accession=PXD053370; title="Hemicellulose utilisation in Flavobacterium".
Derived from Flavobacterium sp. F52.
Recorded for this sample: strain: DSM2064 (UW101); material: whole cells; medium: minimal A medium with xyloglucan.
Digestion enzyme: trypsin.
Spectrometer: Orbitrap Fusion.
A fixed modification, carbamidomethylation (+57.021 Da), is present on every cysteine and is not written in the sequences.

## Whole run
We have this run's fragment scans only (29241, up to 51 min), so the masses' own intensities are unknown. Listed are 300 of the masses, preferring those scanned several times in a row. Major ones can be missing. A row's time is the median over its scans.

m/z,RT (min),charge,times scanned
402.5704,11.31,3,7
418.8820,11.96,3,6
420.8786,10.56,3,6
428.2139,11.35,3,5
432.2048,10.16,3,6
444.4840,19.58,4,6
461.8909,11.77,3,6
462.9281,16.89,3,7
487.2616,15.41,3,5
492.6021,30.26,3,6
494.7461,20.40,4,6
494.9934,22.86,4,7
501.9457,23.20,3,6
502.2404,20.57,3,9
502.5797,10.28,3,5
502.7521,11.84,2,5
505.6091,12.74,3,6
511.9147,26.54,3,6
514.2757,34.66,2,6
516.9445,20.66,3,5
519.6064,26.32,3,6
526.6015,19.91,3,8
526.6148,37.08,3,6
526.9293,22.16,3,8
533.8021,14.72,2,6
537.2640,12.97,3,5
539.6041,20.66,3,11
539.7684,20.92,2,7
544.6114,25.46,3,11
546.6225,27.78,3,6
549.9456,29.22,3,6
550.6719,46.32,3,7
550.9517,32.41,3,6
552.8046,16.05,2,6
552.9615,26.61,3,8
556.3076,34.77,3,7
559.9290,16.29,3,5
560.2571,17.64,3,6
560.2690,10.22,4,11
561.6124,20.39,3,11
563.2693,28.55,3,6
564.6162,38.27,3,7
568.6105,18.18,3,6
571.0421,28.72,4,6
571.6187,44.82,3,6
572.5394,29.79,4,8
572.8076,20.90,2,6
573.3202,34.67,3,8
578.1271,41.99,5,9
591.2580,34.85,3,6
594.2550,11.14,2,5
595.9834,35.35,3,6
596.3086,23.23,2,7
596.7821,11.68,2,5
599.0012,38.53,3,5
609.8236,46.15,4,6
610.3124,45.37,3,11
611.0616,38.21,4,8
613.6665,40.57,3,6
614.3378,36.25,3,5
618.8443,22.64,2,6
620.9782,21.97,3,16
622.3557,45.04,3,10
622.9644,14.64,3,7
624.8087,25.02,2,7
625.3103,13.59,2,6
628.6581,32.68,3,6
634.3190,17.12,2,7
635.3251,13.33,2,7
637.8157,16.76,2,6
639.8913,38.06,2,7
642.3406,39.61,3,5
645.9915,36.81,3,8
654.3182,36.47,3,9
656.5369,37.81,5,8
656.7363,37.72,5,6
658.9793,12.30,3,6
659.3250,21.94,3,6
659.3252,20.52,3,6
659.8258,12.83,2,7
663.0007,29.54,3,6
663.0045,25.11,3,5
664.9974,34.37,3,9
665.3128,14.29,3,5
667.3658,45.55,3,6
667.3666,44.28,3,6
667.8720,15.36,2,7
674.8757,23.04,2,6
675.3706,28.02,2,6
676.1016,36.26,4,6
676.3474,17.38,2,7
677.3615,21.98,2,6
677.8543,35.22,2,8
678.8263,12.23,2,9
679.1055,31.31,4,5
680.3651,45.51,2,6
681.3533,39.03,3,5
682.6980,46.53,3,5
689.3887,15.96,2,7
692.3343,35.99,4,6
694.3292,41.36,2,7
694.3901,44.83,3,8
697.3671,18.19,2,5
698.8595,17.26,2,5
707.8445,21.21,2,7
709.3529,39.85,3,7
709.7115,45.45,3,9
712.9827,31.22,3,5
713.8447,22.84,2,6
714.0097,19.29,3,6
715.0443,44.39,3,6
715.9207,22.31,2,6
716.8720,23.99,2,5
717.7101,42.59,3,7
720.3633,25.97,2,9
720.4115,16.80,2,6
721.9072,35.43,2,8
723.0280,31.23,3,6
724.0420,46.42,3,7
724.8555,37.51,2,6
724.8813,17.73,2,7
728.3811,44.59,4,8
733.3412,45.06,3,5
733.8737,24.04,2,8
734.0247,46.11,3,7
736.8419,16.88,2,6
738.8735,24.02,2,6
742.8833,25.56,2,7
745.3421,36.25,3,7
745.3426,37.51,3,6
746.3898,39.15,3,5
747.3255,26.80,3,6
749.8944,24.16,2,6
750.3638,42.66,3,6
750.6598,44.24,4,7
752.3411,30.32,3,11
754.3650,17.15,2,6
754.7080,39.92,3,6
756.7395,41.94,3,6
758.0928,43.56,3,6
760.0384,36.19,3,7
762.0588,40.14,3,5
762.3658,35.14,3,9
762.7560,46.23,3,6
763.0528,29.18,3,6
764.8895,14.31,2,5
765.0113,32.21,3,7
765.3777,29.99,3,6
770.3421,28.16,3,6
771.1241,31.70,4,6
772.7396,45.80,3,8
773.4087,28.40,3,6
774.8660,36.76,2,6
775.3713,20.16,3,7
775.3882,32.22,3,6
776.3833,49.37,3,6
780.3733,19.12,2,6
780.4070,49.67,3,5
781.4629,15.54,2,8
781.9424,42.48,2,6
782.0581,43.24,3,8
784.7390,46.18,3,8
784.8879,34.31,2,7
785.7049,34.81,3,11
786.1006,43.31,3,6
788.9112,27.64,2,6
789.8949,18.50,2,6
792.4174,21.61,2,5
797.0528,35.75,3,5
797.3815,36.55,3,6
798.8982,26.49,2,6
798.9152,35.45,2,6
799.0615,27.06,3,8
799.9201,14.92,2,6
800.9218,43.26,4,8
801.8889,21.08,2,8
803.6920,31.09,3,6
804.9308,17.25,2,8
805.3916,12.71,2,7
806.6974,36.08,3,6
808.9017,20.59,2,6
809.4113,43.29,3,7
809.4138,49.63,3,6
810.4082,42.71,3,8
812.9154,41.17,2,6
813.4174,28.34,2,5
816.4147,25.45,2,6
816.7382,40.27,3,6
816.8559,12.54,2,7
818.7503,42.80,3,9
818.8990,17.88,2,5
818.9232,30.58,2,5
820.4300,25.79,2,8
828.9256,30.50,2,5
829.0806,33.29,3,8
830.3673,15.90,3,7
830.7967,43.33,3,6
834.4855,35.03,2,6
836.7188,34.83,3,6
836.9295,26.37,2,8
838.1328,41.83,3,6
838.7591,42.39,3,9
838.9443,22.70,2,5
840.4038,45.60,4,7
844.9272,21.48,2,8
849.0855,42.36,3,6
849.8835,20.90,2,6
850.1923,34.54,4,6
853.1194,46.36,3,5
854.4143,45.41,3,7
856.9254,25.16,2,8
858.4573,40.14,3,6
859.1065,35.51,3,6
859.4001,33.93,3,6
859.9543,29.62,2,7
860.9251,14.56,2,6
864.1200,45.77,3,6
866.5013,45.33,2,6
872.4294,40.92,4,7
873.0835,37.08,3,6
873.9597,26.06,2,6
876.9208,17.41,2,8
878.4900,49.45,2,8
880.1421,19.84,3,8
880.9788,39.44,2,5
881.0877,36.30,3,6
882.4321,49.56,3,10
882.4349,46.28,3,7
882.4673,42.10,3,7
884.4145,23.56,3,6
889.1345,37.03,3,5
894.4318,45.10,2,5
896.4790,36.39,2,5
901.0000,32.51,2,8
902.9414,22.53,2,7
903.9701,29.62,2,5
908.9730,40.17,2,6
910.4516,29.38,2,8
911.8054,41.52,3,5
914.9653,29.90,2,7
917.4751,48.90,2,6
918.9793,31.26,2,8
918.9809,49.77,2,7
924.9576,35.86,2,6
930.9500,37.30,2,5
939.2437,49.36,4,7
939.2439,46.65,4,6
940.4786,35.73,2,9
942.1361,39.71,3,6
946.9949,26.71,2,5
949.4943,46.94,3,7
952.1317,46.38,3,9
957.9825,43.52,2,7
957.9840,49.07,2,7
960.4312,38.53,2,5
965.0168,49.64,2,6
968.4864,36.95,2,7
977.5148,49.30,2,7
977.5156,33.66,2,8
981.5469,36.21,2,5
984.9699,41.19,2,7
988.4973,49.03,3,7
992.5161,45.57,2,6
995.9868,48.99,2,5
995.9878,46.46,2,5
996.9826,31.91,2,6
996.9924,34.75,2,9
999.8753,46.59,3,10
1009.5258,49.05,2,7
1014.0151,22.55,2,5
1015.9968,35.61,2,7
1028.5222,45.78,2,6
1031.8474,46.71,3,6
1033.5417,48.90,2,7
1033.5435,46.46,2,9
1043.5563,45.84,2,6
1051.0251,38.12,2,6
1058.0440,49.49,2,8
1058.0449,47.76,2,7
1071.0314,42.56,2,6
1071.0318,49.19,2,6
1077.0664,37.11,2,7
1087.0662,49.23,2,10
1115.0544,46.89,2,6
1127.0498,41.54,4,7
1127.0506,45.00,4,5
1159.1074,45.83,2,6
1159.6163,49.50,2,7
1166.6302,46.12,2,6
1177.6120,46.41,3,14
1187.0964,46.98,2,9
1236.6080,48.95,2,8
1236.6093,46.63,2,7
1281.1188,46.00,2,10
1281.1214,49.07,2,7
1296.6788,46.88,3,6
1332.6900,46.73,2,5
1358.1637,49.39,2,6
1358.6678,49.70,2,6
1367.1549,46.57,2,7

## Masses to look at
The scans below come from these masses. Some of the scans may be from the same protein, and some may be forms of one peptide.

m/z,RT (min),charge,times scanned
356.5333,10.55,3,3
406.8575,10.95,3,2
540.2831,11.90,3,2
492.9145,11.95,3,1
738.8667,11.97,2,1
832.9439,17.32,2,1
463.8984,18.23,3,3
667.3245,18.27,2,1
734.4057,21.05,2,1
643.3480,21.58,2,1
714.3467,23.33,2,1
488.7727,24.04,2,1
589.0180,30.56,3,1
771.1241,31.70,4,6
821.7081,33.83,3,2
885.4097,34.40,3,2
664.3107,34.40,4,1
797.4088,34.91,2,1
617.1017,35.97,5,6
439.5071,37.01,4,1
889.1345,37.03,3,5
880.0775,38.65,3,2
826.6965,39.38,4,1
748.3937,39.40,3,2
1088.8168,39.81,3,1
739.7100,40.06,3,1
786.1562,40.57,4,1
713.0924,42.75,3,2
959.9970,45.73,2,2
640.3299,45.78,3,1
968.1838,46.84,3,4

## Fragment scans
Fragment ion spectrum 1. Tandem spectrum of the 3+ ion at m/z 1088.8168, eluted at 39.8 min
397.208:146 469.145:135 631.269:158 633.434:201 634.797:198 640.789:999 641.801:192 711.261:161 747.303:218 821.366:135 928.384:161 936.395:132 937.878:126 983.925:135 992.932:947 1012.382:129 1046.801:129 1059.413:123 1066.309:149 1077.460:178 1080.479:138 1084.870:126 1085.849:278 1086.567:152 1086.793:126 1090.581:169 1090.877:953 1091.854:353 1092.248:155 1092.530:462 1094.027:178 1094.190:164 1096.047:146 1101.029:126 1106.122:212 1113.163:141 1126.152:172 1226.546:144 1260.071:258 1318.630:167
Fragment assignments: y3 (397.208) | y11²⁺ (640.789) | y22²⁺ (1260.071) | b5 (631.269) | b14²⁺ (821.366) | b16²⁺ (936.395) | b17²⁺ (992.932) | b17-H2O²⁺ (983.925)
Sequence: ELEQMDPNFTHVEADDIPAWEEDGVSYK [60%]; or another sequence or form [40%]
Protein: Quercetin 2,3-dioxygenase (yhhW_2, A0AAC9D667, Flavobacterium anhuiense), if the peptide is right

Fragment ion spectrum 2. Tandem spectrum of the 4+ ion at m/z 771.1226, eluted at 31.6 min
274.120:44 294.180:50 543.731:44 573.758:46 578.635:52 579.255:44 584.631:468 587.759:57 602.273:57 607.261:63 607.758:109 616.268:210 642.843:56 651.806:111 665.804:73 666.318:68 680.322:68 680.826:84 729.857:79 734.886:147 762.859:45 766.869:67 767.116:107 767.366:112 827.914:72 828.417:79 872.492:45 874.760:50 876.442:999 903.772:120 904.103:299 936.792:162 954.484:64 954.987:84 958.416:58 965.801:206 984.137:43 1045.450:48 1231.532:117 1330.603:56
Fragment assignments: y2 (294.180) | y8 (872.492) | y11²⁺ (642.843) | y13²⁺ (734.886) | y15²⁺ (827.914) | y16²⁺ (876.442) | y16³⁺ (584.631) | y18²⁺ (954.484) | y25³⁺ (874.760) | y26³⁺ (903.772) | y27³⁺ (936.792) | y28³⁺ (965.801) | b2 (274.120) | b11²⁺ (587.759) | b12 (1231.532) | b12²⁺ (616.268) | b13 (1330.603) | b13²⁺ (665.804) | b10-NH3²⁺ (543.731) | b12-H2O²⁺ (607.261) | b12-NH3²⁺ (607.758) | parent-NH3⁴⁺ (766.869) | parent-NH3⁴⁺ iso1 (767.116) | parent-NH3⁴⁺ iso2 (767.366) | y15²⁺ iso1 (828.417) | y26³⁺ iso1 (904.103) | y18²⁺ iso1 (954.987)
Sequence: WSVSGDREDAAGVPDAPSHFQHTAGLVFK [90%]

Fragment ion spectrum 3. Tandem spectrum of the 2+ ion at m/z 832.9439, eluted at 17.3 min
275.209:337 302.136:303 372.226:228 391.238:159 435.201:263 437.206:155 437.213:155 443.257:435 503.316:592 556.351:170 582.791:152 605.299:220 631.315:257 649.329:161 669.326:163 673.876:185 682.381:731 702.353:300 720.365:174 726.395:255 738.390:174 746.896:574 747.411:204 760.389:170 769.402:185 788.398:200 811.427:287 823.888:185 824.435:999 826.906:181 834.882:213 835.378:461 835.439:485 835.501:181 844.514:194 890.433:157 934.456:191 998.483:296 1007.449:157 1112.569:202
Fragment assignments: y2 (275.209) | y4 (503.316) | y7 (844.514) | y11²⁺ (682.381) | y12²⁺ (746.896) | b3 (302.136) | b8 (934.456) | y3-H2O (372.226) | y11-NH3²⁺ (673.876) | y12-NH3²⁺ (738.390) | parent-NH3²⁺ (824.435)
Sequence: TAEYNNKIEVLDKK [90%]
Protein: Ribonuclease Y (rny, A0A444VW74, Flavobacterium anhuiense)

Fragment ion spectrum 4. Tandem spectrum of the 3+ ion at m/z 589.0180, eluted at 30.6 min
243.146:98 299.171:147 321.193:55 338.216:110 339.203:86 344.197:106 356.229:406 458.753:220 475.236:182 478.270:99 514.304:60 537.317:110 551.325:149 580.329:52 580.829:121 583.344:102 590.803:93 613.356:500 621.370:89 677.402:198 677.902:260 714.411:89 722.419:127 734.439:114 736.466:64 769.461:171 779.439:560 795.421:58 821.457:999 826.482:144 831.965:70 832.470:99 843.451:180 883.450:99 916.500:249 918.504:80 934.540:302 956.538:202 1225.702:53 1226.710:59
Fragment assignments: y5 (621.370) | y6 (722.419) | y7 (779.439) | y8 (916.500) | y8²⁺ (458.753) | y11 (1225.702) | y11²⁺ (613.356) | y12²⁺ (677.402) | y14²⁺ (769.461) | y15²⁺ (826.482) | y15³⁺ (551.325) | b3 (299.171) | b7 (736.466) | b12-NH3 (1226.710) | parent-NH3³⁺ (583.344) | y12²⁺ iso1 (677.902)
Sequence: INALKPVIHGTVSFIR [99%]

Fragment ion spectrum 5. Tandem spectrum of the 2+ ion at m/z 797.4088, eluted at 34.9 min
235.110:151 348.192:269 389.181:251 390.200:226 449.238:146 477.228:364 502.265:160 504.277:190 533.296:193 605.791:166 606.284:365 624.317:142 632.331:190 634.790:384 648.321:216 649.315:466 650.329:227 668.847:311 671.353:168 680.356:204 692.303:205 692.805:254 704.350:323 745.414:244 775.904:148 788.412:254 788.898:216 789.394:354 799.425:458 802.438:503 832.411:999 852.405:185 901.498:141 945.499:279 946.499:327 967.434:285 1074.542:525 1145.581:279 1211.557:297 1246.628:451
Fragment assignments: y3 (390.200) | y4 (477.228) | y6 (704.350) | y7 (832.411) | y8 (945.499) | y9 (1074.542) | y10 (1145.581) | y11 (1246.628) | y12²⁺ (680.356) | b2 (235.110) | b3 (348.192) | b4 (449.238) | b6 (649.315) | y12-H2O²⁺ (671.353) | b5-H2O (502.265) | parent-H2O²⁺ (788.412) | parent-NH3²⁺ (788.898) | parent-NH3²⁺ iso1 (789.394) | y8 iso1 (946.499)
Sequence: YALTAEIQNLSNEK [99%]

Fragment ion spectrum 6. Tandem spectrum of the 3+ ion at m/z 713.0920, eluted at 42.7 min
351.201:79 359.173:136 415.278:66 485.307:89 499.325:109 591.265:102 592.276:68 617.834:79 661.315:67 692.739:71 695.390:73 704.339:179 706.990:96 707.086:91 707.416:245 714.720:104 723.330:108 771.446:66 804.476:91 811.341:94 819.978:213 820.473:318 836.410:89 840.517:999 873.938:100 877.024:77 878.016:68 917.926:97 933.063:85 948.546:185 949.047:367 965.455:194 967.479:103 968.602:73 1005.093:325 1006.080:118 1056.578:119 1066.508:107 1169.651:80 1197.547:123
Fragment assignments: y8 (840.517) | y9 (968.602) | y14²⁺ (771.446) | y15²⁺ (819.978) | y18²⁺ (948.546) | y19²⁺ (1005.093) | b5 (499.325) | b10 (1056.578) | b11 (1169.651) | parent-H2O³⁺ (707.086) | parent-NH3³⁺ (707.416) | y15²⁺ iso1 (820.473) | y18²⁺ iso1 (949.047)
Sequence: KLGSLPMSEILKPVIALAEK [90%]
Further peaks fit a co-eluting peptide: NIMTELENEFGK (2+, m/z 712.84): y3 (351.201) | b3 (359.173) | y6 (723.330) | y7 (836.410) | y8 (965.455) | y9 (1066.508) | y10 (1197.547)

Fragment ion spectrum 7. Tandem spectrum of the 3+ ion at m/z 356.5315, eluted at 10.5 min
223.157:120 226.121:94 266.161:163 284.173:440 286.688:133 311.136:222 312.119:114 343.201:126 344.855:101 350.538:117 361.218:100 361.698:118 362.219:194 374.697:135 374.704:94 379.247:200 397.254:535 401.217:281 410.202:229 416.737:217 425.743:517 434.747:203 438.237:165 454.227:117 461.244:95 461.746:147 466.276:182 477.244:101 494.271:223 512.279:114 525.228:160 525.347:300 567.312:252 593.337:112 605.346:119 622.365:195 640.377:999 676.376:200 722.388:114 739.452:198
Fragment assignments: y2 (284.173) | y3 (397.254) | y4 (525.347) | y5 (640.377) | y6 (739.452) | y7²⁺ (434.747) | b8²⁺ (461.244) | y2-H2O (266.161) | y3-H2O (379.247) | y5-H2O (622.365) | y6-H2O²⁺ (361.218) | y7-H2O²⁺ (425.743) | y8-NH3²⁺ (461.746) | b3-H2O (311.136) | b3-NH3 (312.119) | b4-H2O (410.202) | b5-H2O (525.228) | internal-DKLH (494.271)
Sequence: QAEVDKLHK [99%]
Protein: Ribonuclease Y (rny, A0A444VW74, Flavobacterium anhuiense)

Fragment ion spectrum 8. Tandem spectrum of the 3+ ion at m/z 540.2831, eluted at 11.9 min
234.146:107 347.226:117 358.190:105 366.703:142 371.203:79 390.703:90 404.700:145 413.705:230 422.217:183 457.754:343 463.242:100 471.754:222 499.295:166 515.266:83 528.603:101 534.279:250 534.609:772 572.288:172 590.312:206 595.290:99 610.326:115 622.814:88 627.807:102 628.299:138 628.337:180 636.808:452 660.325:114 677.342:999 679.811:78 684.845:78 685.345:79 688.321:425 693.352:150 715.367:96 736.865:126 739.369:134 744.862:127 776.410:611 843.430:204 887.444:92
Fragment assignments: y2 (234.146) | y3 (347.226) | y5 (590.312) | y6 (677.342) | y7 (776.410) | b3 (371.203) | b4 (499.295) | b5 (628.337) | b6 (715.367) | b6²⁺ (358.190) | b7 (843.430) | b7²⁺ (422.217) | b8²⁺ (471.754) | b9²⁺ (515.266) | b10²⁺ (572.288) | b11²⁺ (636.808) | b12²⁺ (693.352) | b13²⁺ (736.865) | y8-NH3 (887.444) | b5-H2O (610.326) | b7-NH3²⁺ (413.705) | b8-NH3²⁺ (463.242) | b11-H2O²⁺ (627.807) | b11-NH3²⁺ (628.299) | parent-H2O³⁺ (534.279) | parent-NH3³⁺ (534.609)
Sequence: VRDKESQVSNELSK [99%]
Protein: Ribonuclease Y (rny, A0A444VW74, Flavobacterium anhuiense)

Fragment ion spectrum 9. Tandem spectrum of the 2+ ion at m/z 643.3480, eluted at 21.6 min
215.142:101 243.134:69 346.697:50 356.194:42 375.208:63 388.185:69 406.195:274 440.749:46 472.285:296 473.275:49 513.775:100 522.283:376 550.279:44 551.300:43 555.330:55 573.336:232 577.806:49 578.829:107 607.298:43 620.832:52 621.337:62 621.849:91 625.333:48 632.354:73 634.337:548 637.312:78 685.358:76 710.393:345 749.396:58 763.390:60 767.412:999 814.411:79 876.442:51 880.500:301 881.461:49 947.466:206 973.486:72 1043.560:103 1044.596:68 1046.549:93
Fragment assignments: y4 (472.285) | y5 (573.336) | y6 (710.393) | y7 (767.412) | y8 (880.500) | y8²⁺ (440.749) | y9 (1043.560) | y9²⁺ (522.283) | y10²⁺ (578.829) | b2 (243.134) | b3 (406.195) | b7 (814.411) | y5-H2O (555.330) | y6-H2O²⁺ (346.697) | y7-H2O (749.396) | y7-H2O²⁺ (375.208) | y9-NH3²⁺ (513.775) | b3-H2O (388.185) | a2 (215.142) | parent-H2O²⁺ (634.337)
Sequence: EIYIGHTPVTR [99%]

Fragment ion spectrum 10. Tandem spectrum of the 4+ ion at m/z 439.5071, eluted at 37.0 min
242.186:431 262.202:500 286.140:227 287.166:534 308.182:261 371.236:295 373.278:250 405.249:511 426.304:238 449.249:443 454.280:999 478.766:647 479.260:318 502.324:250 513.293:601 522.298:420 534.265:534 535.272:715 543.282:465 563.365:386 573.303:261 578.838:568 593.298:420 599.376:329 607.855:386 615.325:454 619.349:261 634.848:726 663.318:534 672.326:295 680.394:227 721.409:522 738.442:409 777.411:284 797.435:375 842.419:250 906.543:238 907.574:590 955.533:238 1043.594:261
Fragment assignments: y3 (373.278) | y4 (502.324) | y5 (599.376) | y8 (906.543) | y9 (1043.594) | y9²⁺ (522.298) | y13²⁺ (721.409) | b11²⁺ (578.838) | y2-H2O (242.186) | y9-H2O²⁺ (513.293) | internal-DLG (286.140)
Sequence: TVIDLGIHGLHPELIK [75%]; or TVIELGVHGLHPELIK [15%]
Another sequence also explains some of the peaks.
Protein: Ribonuclease Y (rny, A0A444VW74, Flavobacterium anhuiense), if the peptide is right

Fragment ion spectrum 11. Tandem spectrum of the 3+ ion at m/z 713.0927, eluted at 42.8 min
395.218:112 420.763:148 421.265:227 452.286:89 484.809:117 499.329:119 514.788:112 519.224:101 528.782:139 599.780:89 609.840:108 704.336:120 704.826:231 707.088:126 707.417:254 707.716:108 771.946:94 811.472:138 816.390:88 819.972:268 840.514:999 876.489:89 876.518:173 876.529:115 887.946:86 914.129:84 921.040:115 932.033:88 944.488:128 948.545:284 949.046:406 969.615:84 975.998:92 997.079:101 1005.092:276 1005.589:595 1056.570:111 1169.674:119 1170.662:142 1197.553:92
Same precursor as scan 6 and at about the same time. Recurring here: scan 6's b5, b10, b11, y8, y15²⁺, y18²⁺ and y19²⁺.
Fragment assignments: y8 (840.514) | y8²⁺ (420.763) | y9²⁺ (484.809) | y15²⁺ (819.972) | y16²⁺ (876.518) | y18²⁺ (948.545) | y19²⁺ (1005.092) | b5 (499.329) | b10 (1056.570) | b10²⁺ (528.782) | b11 (1169.674) | y15-NH3²⁺ (811.472) | parent-H2O³⁺ (707.088) | parent-NH3³⁺ (707.417) | y18²⁺ iso1 (949.046) | y19²⁺ iso1 (1005.589)
Sequence: KLGSLPMSEILKPVIALAEK [90%]

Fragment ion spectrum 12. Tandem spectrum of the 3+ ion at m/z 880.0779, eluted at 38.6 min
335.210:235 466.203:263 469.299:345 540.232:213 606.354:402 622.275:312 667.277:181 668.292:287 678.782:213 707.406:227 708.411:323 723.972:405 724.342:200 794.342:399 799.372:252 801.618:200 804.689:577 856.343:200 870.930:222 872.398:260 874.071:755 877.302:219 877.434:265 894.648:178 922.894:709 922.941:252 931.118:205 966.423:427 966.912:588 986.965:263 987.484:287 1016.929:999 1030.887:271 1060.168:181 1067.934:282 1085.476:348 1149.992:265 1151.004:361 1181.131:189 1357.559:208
Fragment assignments: y7 (794.342) | y8²⁺ (466.203) | y11²⁺ (678.782) | y15²⁺ (922.894) | y17²⁺ (1016.929) | y18²⁺ (1085.476) | y19²⁺ (1149.992) | y20³⁺ (804.689) | b4 (469.299) | b5 (606.354) | b6 (707.406) | b15²⁺ (922.941) | b16²⁺ (986.965) | parent-H2O³⁺ (874.071)
Sequence: LILEHTSPDYIDYFHQMSASDR [90%]

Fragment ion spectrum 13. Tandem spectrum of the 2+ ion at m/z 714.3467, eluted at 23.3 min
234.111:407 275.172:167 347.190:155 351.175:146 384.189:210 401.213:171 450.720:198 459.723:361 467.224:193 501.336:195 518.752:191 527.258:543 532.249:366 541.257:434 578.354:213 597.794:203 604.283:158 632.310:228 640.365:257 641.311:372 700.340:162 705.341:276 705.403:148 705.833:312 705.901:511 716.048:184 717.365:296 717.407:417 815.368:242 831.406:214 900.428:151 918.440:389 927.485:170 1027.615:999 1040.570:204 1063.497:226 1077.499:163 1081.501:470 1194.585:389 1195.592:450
Fragment assignments: y3 (347.190) | b4 (467.224) | b5 (604.283) | b6 (717.365) | b7 (831.406) | b8 (918.440) | b8²⁺ (459.723) | b9 (1081.501) | b9²⁺ (541.257) | b10 (1194.585) | b10²⁺ (597.794) | b11²⁺ (641.311) | b8-H2O (900.428) | b8-H2O²⁺ (450.720) | b9-H2O (1063.497) | b9-H2O²⁺ (532.249) | b11-H2O²⁺ (632.310) | parent-H2O²⁺ (705.341) | parent-NH3²⁺ (705.833) | b10 iso1 (1195.592)
Sequence: DTIHHLNSYISQ [99%]

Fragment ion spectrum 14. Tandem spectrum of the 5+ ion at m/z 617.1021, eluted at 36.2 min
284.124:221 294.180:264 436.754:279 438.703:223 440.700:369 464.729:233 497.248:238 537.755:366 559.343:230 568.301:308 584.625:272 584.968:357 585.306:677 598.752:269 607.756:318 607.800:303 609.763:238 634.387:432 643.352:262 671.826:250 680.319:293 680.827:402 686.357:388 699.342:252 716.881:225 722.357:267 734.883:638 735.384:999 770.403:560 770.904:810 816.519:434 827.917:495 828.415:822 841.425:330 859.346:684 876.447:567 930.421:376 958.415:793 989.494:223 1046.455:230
Same neutral mass as scan 2, in a different charge state, but 5 min later. The peaks in common include scan 2's y2, y13²⁺, y15²⁺, y16²⁺ and y16³⁺.
Fragment assignments: y2 (294.180) | y6 (634.387) | y8²⁺ (436.754) | y12²⁺ (686.357) | y13²⁺ (734.883) | y14²⁺ (770.403) | y15²⁺ (827.917) | y16²⁺ (876.447) | y16³⁺ (584.625) | y21³⁺ (722.357) | b12-NH3²⁺ (607.756) | internal-PDA (284.124) | y13²⁺ iso1 (735.384) | y14²⁺ iso1 (770.904) | y15²⁺ iso1 (828.415)
Sequence: WSVSGDREDAAGVPDAPSHFQHTAGLVFK [90%]

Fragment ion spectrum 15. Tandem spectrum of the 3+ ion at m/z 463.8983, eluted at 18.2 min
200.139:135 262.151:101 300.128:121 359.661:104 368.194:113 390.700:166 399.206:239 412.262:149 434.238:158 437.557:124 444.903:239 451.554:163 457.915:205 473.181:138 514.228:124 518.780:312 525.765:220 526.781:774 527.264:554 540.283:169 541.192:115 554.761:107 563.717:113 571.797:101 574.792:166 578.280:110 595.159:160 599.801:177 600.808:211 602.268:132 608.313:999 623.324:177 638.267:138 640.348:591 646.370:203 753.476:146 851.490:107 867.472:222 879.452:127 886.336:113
Fragment assignments: y2 (262.151) | y3 (399.206) | y4 (527.264) | y5 (640.348) | y7 (867.472) | y7²⁺ (434.238) | y9²⁺ (526.781) | y10²⁺ (608.313) | y5-NH3 (623.324) | y10-NH3²⁺ (599.801) | internal-GQN (300.128)
Sequence: SSYGQNLLQHSR [99%]
Protein: Ribonuclease Y (rny, A0A444VW74, Flavobacterium anhuiense)

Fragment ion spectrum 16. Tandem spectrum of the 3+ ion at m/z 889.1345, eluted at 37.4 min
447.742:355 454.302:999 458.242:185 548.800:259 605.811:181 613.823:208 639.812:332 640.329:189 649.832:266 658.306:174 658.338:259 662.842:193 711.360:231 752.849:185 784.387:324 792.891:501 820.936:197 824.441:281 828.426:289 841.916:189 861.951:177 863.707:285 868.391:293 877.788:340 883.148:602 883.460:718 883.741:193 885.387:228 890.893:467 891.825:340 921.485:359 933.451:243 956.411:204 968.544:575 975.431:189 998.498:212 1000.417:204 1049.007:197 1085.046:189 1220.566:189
Fragment assignments: y4 (454.302) | y9 (968.544) | y16²⁺ (828.426) | y18²⁺ (921.485) | b7 (711.360) | b8 (824.441) | b16²⁺ (792.891) | b16-NH3²⁺ (784.387) | b19-H2O²⁺ (933.451) | parent-NH3³⁺ (883.460)
Sequence: IQHAGGFISVNTSGNTIDANTIPIPK [60%]; or another sequence or form [40%]
Protein: Succinate dehydrogenase/fumarate reductase iron-sulfur subunit (NU08_1658, A0A444W0C9, Flavobacterium anhuiense), if the peptide is right

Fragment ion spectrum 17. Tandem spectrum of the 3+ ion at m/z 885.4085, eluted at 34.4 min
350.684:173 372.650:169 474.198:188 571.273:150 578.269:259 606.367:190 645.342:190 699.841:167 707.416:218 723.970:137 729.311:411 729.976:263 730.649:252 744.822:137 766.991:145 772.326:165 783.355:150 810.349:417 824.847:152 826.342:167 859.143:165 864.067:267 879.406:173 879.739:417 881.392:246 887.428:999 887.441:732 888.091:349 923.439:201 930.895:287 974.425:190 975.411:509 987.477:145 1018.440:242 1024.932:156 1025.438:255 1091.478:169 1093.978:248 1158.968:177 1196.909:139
Against scan 12, the neutral mass is about 15.99 Da heavier. Shared peaks include scan 12's b5 and b6. Shifted by that mass, divided by the ion's charge: scan 12's y7 to 810.349, y8²⁺ to 474.198, y15²⁺ to 930.895, y17²⁺ to 1024.932.
Fragment assignments: y7 (810.349) | y8²⁺ (474.198) | y13²⁺ (824.847) | y15²⁺ (930.895) | y16²⁺ (974.425) | y17²⁺ (1024.932) | y19³⁺ (772.326) | b5 (606.367) | b6 (707.416) | parent-H2O³⁺ (879.406) | parent-NH3³⁺ (879.739) | y17²⁺ iso1 (1025.438)
Sequence: LILEHTSPDYIDYFHQM[Oxidation]SASDR [90%]

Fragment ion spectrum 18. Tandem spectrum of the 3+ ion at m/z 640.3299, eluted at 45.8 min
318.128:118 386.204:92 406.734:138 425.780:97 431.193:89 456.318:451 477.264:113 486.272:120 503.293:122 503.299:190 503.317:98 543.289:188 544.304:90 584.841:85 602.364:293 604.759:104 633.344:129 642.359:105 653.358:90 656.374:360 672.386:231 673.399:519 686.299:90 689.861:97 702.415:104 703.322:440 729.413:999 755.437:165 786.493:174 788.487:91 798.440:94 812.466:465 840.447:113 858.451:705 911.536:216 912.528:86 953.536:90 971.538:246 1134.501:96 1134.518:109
Fragment assignments: y4 (503.299) | y5 (602.364) | y6 (673.399) | y7 (786.493) | b2 (318.128) | b6 (703.322) | y4-NH3 (486.272) | y6-NH3 (656.374) | b6-NH3 (686.299) | internal-ISNA (386.204) | internal-PFAD (431.193)
Sequence: MWISNAPFADIAVVWAK [90%]
Protein: glutaryl-CoA dehydrogenase (ETF) (NU08_0870, A0A444W2W1, Flavobacterium anhuiense)

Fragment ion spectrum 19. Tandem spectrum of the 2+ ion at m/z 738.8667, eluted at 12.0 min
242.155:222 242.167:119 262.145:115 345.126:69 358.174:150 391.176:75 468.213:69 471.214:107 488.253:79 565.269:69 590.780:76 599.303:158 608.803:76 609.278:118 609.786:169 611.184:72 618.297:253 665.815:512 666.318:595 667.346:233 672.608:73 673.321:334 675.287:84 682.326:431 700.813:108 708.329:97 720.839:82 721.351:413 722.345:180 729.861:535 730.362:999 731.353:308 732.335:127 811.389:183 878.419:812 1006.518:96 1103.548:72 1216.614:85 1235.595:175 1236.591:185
Fragment assignments: y3 (391.176) | y7 (878.419) | y8 (1006.518) | y10 (1235.595) | y10²⁺ (618.297) | y11²⁺ (682.326) | b4 (471.214) | b5 (599.303) | b7 (811.389) | b11²⁺ (665.815) | y9-H2O (1103.548) | y10-NH3²⁺ (609.786) | y11-H2O²⁺ (673.321) | parent-H2O²⁺ (729.861) | parent-NH3²⁺ (730.362) | b11²⁺ iso1 (666.318) | y10 iso1 (1236.591)
Sequence: IQNDKPDFKEDK [99%]

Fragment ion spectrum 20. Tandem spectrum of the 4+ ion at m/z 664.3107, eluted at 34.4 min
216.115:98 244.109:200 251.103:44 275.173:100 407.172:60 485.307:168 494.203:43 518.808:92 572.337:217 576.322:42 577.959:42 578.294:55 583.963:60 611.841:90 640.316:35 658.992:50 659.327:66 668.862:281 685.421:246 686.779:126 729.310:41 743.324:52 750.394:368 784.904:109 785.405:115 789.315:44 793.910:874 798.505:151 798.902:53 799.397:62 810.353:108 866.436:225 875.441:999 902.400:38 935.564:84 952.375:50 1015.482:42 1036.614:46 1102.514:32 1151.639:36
Fragment assignments: y7 (810.353) | y11²⁺ (686.779) | y12²⁺ (743.324) | y18³⁺ (729.310)
Sequence: LILEHTSPDYIDYFHQM[Oxidation]SASDR [60%]; or another sequence or form [40%]
Further peaks fit a co-eluting peptide: GWYSYNADTHIISPIAGK (3+, m/z 665.00): b2 (244.109) | y3 (275.173) | b3 (407.172) | y5 (485.307) | b4 (494.203) | y6 (572.337) | y7 (685.421) | y8 (798.505) | y9 (935.564) | y10 (1036.614) | y11 (1151.639)

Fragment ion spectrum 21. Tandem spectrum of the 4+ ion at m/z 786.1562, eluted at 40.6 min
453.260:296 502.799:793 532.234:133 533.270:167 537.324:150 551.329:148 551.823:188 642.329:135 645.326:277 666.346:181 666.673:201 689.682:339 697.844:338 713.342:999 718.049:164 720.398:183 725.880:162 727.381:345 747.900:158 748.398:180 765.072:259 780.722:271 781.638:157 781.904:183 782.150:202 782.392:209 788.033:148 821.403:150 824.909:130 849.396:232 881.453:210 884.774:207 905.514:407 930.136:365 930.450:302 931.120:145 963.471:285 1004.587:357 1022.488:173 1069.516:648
Fragment assignments: y4 (533.270) | y7 (849.396) | y11²⁺ (642.329) | y17²⁺ (963.471) | y19²⁺ (1069.516) | y19³⁺ (713.342) | b7 (720.398) | b9 (905.514) | b9²⁺ (453.260) | b10 (1004.587) | b10²⁺ (502.799) | b11²⁺ (551.329) | b16²⁺ (824.909) | b17²⁺ (881.453) | b20³⁺ (689.682) | b21³⁺ (727.381) | b22³⁺ (765.072) | parent-NH3⁴⁺ (781.904) | parent-NH3⁴⁺ iso1 (782.150)
Sequence: AGLLHDIGKVPDTESDLPHALLGMQWAEK [90%]
Protein: Ribonuclease Y (rny, A0A444VW74, Flavobacterium anhuiense)

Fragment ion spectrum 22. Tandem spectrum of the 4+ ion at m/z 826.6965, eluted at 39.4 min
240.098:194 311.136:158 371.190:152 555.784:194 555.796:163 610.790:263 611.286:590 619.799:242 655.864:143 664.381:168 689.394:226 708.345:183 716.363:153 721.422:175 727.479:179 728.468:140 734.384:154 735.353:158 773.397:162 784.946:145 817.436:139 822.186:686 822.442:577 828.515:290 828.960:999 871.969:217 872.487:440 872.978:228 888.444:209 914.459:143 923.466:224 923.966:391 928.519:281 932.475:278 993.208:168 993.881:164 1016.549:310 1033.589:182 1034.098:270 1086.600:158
Fragment assignments: y7 (828.515) | y9 (1086.600) | y11²⁺ (664.381) | y14²⁺ (784.946) | y16²⁺ (871.969) | y17²⁺ (928.519) | y19²⁺ (1033.589) | y19³⁺ (689.394) | y28³⁺ (1016.549) | b11²⁺ (619.799) | b18²⁺ (932.475) | y11-NH3²⁺ (655.864) | b2-NH3 (240.098) | b3-NH3 (311.136) | b11-H2O²⁺ (610.790) | b11-NH3²⁺ (611.286) | b17-NH3²⁺ (888.444) | b18-H2O²⁺ (923.466) | parent-H2O⁴⁺ (822.186) | parent-NH3⁴⁺ (822.442) | internal-QIE (371.190) | b18-H2O²⁺ iso1 (923.966) | y19²⁺ iso1 (1034.098)
Sequence: QQASISHPFNQPLLSSGALQIEETPIKIEK [90%]

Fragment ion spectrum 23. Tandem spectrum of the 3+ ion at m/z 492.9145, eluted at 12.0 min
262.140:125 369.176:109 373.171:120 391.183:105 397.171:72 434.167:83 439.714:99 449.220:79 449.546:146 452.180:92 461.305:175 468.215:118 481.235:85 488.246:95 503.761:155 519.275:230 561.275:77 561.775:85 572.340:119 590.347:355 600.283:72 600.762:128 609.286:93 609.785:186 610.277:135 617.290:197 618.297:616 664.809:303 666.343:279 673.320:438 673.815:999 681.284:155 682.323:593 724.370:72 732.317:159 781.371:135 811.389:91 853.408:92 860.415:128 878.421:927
The same neutral mass as scan 19, in a different charge state and at about the same time. Recurring here: scan 19's b7, y3, y7, y10²⁺ and y11²⁺.
Fragment assignments: y2 (262.140) | y3 (391.183) | y4 (519.275) | y5 (666.343) | y6 (781.371) | y7 (878.421) | y7²⁺ (439.714) | y8²⁺ (503.761) | y9²⁺ (561.275) | y10²⁺ (618.297) | y11²⁺ (682.323) | b7 (811.389) | y3-H2O (373.171) | y7-H2O (860.415) | y10-H2O²⁺ (609.286) | y10-NH3²⁺ (609.785) | y11-H2O²⁺ (673.320) | y11-NH3²⁺ (673.815) | internal-KPDF (488.246) | internal-PDFKE (617.290) | internal-PDFKED (732.317) | y9²⁺ iso1 (561.775)
Sequence: IQNDKPDFKEDK [99%]

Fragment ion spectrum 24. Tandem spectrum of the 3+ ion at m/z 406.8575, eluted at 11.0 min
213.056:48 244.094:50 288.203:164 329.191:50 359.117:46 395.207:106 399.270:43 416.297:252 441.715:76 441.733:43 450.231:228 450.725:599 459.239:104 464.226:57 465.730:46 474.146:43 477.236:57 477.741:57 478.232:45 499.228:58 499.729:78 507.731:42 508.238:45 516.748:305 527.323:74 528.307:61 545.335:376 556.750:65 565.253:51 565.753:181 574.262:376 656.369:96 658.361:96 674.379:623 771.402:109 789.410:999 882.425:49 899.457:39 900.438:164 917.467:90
Fragment assignments: y2 (288.203) | y3 (416.297) | y4 (545.335) | y5 (674.379) | y6 (789.410) | y6²⁺ (395.207) | y7 (917.467) | y7²⁺ (459.239) | y8²⁺ (516.748) | y9²⁺ (574.262) | y3-NH3 (399.270) | y4-H2O (527.323) | y4-NH3 (528.307) | y5-H2O (656.369) | y6-H2O (771.402) | y7-H2O (899.457) | y7-NH3 (900.438) | y7-H2O²⁺ (450.231) | y7-NH3²⁺ (450.725) | y8-NH3²⁺ (508.238) | y9-H2O²⁺ (565.253) | y9-NH3²⁺ (565.753) | internal-DQ (244.094) | internal-DDQ (359.117) | internal-DDQD (474.146)
Sequence: ADDQDEEKIR [99%]
Protein: Adenylate kinase (adk, A0A444VWJ2, Flavobacterium anhuiense)

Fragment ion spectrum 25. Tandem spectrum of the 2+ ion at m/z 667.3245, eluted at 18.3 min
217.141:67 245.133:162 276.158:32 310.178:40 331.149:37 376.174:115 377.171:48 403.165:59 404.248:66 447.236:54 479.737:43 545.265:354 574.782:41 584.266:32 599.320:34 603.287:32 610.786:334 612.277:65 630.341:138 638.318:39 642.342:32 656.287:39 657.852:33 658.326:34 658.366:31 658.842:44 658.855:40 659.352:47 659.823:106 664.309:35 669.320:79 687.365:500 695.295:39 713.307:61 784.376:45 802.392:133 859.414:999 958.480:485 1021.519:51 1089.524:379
Fragment assignments: y2 (276.158) | y3 (404.248) | y5 (630.341) | y6 (687.365) | y7 (802.392) | y8 (859.414) | y9 (958.480) | y10 (1089.524) | y10²⁺ (545.265) | y11²⁺ (610.786) | b2 (245.133) | b3 (376.174) | y7-H2O (784.376) | parent-H2O²⁺ (658.326) | internal-MVGD (403.165)
Sequence: LMMVGDGPEKEK [99%]
Protein: GDP-mannose-dependent alpha-(1-6)-phosphatidylinositol monomannoside mannosyltransferase (pimB_2, A0AAC9GJ04, Flavobacterium anhuiense)

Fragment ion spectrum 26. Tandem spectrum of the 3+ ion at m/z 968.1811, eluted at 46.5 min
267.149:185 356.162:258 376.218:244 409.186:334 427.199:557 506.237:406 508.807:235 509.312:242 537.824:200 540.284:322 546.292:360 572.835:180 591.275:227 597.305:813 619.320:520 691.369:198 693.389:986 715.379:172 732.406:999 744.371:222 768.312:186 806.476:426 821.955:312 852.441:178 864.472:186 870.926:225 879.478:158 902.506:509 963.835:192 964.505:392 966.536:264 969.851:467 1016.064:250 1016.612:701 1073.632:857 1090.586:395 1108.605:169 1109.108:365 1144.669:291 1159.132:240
Fragment assignments: y3 (376.218) | y6 (693.389) | y7 (806.476) | y9 (1016.612) | y9²⁺ (508.807) | y10 (1073.632) | y11 (1144.669) | y11²⁺ (572.835) | y17²⁺ (821.955) | y18²⁺ (879.478) | b3 (409.186) | b4 (506.237) | b5 (619.320) | b6 (732.406) | b8 (902.506) | b6-NH3 (715.379) | a2 (267.149) | y9²⁺ iso1 (509.312)
Sequence: FFNPIIGINEDPATGTAAGPLIGFLTQK [90%]
Protein: PhzF family phenazine biosynthesis protein (NU08_2976, A0A444VWZ9, Flavobacterium anhuiense)

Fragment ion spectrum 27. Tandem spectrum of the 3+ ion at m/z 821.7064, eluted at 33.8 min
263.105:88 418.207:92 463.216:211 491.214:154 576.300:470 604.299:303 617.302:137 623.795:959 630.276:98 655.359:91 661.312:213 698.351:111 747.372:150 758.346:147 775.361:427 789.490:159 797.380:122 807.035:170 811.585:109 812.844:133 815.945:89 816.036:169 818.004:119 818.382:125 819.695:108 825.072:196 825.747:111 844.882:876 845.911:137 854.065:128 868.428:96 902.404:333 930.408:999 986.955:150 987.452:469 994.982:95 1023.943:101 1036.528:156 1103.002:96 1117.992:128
Fragment assignments: none made
Sequence: no reliable match

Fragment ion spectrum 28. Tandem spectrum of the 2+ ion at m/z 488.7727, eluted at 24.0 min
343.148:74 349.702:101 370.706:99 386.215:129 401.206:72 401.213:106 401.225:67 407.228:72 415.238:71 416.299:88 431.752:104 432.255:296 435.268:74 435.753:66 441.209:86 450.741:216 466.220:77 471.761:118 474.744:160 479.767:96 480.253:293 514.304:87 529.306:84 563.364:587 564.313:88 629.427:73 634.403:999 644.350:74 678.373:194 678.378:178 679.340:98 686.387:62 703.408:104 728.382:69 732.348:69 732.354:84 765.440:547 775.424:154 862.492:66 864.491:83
Fragment assignments: y3 (416.299) | y4 (563.364) | y5 (634.403) | y6 (765.440) | y7 (862.492) | y7²⁺ (431.752) | b3 (343.148) | parent-H2O²⁺ (479.767) | parent-NH3²⁺ (480.253)
Sequence: NPMAFLKR [99%]

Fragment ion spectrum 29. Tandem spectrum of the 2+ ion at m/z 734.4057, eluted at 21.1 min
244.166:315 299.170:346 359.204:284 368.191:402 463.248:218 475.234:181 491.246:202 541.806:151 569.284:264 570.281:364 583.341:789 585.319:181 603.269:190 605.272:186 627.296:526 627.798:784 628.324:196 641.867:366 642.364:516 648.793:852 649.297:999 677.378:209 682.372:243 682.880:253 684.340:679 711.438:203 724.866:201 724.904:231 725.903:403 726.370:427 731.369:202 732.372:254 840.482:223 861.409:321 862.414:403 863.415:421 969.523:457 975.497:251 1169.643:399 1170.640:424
Fragment assignments: y2 (244.166) | y5 (583.341) | y6 (711.438) | y7 (840.482) | y8 (969.523) | y9²⁺ (541.806) | y10 (1169.643) | y10²⁺ (585.319) | y11²⁺ (641.867) | y12²⁺ (677.378) | b3 (299.170) | b6 (628.324) | b4-H2O (368.191) | parent-NH3²⁺ (725.903) | y11²⁺ iso1 (642.364) | y10 iso1 (1170.640)
Sequence: NAISIEEKPLEPK [50%]; or NAISIEEKPIEPK [50%]
The sequence fits with Ile and with Leu.
Protein: Glucose-1-phosphate thymidylyltransferase (SAMN02927916_3634, A0ABY0LZV4, Flavobacterium anhuiense)

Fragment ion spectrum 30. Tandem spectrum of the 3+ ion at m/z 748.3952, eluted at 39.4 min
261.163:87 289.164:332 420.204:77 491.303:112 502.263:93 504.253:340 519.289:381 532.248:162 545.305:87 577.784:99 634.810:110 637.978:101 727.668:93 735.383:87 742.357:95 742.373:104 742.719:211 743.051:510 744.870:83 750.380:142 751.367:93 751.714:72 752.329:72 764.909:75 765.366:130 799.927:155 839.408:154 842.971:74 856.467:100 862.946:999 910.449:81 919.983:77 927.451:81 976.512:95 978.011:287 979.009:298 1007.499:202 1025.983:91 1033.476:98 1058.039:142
Fragment assignments: y2 (289.164) | y4 (532.248) | y7 (839.408) | y7²⁺ (420.204) | y8 (910.449) | y9 (1007.499) | y9²⁺ (504.253) | y10²⁺ (577.784) | y11²⁺ (634.810) | y15²⁺ (862.946) | y17²⁺ (976.512) | y18²⁺ (1058.039) | b4 (519.289) | b9²⁺ (545.305) | b14²⁺ (799.927) | b15²⁺ (856.467) | b17²⁺ (978.011) | y6-NH3 (765.366) | b4-NH3 (502.263) | parent-NH3³⁺ (742.719) | parent-NH3³⁺ iso1 (743.051)
Sequence: KYNIPVIFNFPAGHIQDNR [99%]

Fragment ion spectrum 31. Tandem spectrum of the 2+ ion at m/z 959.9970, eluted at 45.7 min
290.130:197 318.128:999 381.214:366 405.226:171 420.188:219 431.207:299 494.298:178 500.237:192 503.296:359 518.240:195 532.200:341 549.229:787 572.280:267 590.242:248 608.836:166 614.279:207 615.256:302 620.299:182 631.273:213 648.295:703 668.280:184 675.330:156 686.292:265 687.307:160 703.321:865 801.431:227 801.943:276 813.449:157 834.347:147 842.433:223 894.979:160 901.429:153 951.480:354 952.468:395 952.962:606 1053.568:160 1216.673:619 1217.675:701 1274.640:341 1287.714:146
Same neutral mass as scan 18, at another charge and at about the same time. The peaks in common include that scan's b2, b6 and y4.
Fragment assignments: y4 (503.296) | y11 (1216.673) | y11²⁺ (608.836) | y12 (1287.714) | y15²⁺ (801.431) | b2 (318.128) | b3 (431.207) | b4 (518.240) | b6 (703.321) | b4-H2O (500.237) | b5-H2O (614.279) | b5-NH3 (615.256) | b6-NH3 (686.292) | a2 (290.130) | a6 (675.330) | parent-NH3²⁺ (951.480) | y11 iso1 (1217.675)
Sequence: MWISNAPFADIAVVWAK [90%]
Protein: glutaryl-CoA dehydrogenase (ETF) (NU08_0870, A0A444W2W1, Flavobacterium anhuiense)

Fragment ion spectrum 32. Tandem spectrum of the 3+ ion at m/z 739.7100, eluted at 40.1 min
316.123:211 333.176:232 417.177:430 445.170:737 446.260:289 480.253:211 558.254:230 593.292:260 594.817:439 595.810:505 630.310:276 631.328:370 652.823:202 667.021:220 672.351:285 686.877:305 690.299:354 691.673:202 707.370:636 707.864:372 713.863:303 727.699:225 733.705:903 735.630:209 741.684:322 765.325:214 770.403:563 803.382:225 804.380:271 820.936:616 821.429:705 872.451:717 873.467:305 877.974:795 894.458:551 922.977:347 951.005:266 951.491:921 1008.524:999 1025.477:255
Fragment assignments: y3 (333.176) | y4 (446.260) | y8 (894.458) | y11²⁺ (595.810) | y13²⁺ (713.863) | y14²⁺ (770.403) | y15²⁺ (820.936) | y17²⁺ (951.005) | y18²⁺ (1008.524) | b4-H2O (445.170) | b5-H2O (558.254) | b12-H2O²⁺ (652.823) | parent-NH3³⁺ (733.705)
Sequence: EADFITLHVPAQDGYIIGEK with an M+1 precursor [90%]
Protein: D-isomer specific 2-hydroxyacid dehydrogenase (NU08_3913, A0A444VTN4, Flavobacterium anhuiense)

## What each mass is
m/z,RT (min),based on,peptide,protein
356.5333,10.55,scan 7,QAEVDKLHK,rny
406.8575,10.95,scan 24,ADDQDEEKIR,adk
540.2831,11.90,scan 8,VRDKESQVSNELSK,rny
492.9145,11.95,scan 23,IQNDKPDFKEDK,-
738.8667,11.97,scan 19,IQNDKPDFKEDK,-
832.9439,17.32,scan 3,TAEYNNKIEVLDKK,rny
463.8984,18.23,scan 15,SSYGQNLLQHSR,rny
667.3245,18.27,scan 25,LMMVGDGPEKEK,GDP-mannose-dependent alpha-(1-6)-phosphatidylinositol monomannoside mannosyltransferase (A0AAC9GJ04)
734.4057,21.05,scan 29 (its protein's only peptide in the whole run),NAISIEEKPLEPK (I or L uncertain),Glucose-1-phosphate thymidylyltransferase (A0ABY0LZV4) (rests on one peptide)
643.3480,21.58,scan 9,EIYIGHTPVTR,-
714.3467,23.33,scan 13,DTIHHLNSYISQ,-
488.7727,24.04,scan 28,NPMAFLKR,-
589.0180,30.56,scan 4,INALKPVIHGTVSFIR,-
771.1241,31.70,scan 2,WSVSGDREDAAGVPDAPSHFQHTAGLVFK,-
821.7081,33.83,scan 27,unknown,-
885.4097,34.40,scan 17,LILEHTSPDYIDYFHQM[Oxidation]SASDR,-
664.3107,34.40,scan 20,LILEHTSPDYIDYFHQM[Oxidation]SASDR (uncertain),-
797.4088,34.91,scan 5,YALTAEIQNLSNEK,-
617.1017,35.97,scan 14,WSVSGDREDAAGVPDAPSHFQHTAGLVFK,-
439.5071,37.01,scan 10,TVIDLGIHGLHPELIK (uncertain),"rny, if the peptide is right"
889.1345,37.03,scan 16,IQHAGGFISVNTSGNTIDANTIPIPK (uncertain),"Succinate dehydrogenase/fumarate reductase iron-sulfur subunit (A0A444W0C9), if the peptide is right"
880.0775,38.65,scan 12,LILEHTSPDYIDYFHQMSASDR,-
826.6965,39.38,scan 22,QQASISHPFNQPLLSSGALQIEETPIKIEK,-
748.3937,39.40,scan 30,KYNIPVIFNFPAGHIQDNR,-
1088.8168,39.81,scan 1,ELEQMDPNFTHVEADDIPAWEEDGVSYK (uncertain),"Quercetin 2,3-dioxygenase (A0AAC9D667), if the peptide is right"
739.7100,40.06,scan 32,EADFITLHVPAQDGYIIGEK with an M+1 precursor,D-isomer specific 2-hydroxyacid dehydrogenase (A0A444VTN4)
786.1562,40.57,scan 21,AGLLHDIGKVPDTESDLPHALLGMQWAEK,rny
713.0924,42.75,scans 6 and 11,KLGSLPMSEILKPVIALAEK,-
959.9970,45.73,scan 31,MWISNAPFADIAVVWAK,glutaryl-CoA dehydrogenase (ETF) (A0A444W2W1)
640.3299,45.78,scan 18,MWISNAPFADIAVVWAK,glutaryl-CoA dehydrogenase (ETF) (A0A444W2W1)
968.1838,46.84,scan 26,FFNPIIGINEDPATGTAAGPLIGFLTQK,PhzF family phenazine biosynthesis protein (A0A444VWZ9)

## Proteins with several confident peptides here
- Scans 3, 7, 8, 15 and 21: 5 peptides of Ribonuclease Y (rny, A0A444VW74, Flavobacterium anhuiense). These scans cover residues 90-103, 115-137, 329-340 and 363-391 of its 519 residues. Scan 10 may belong here too.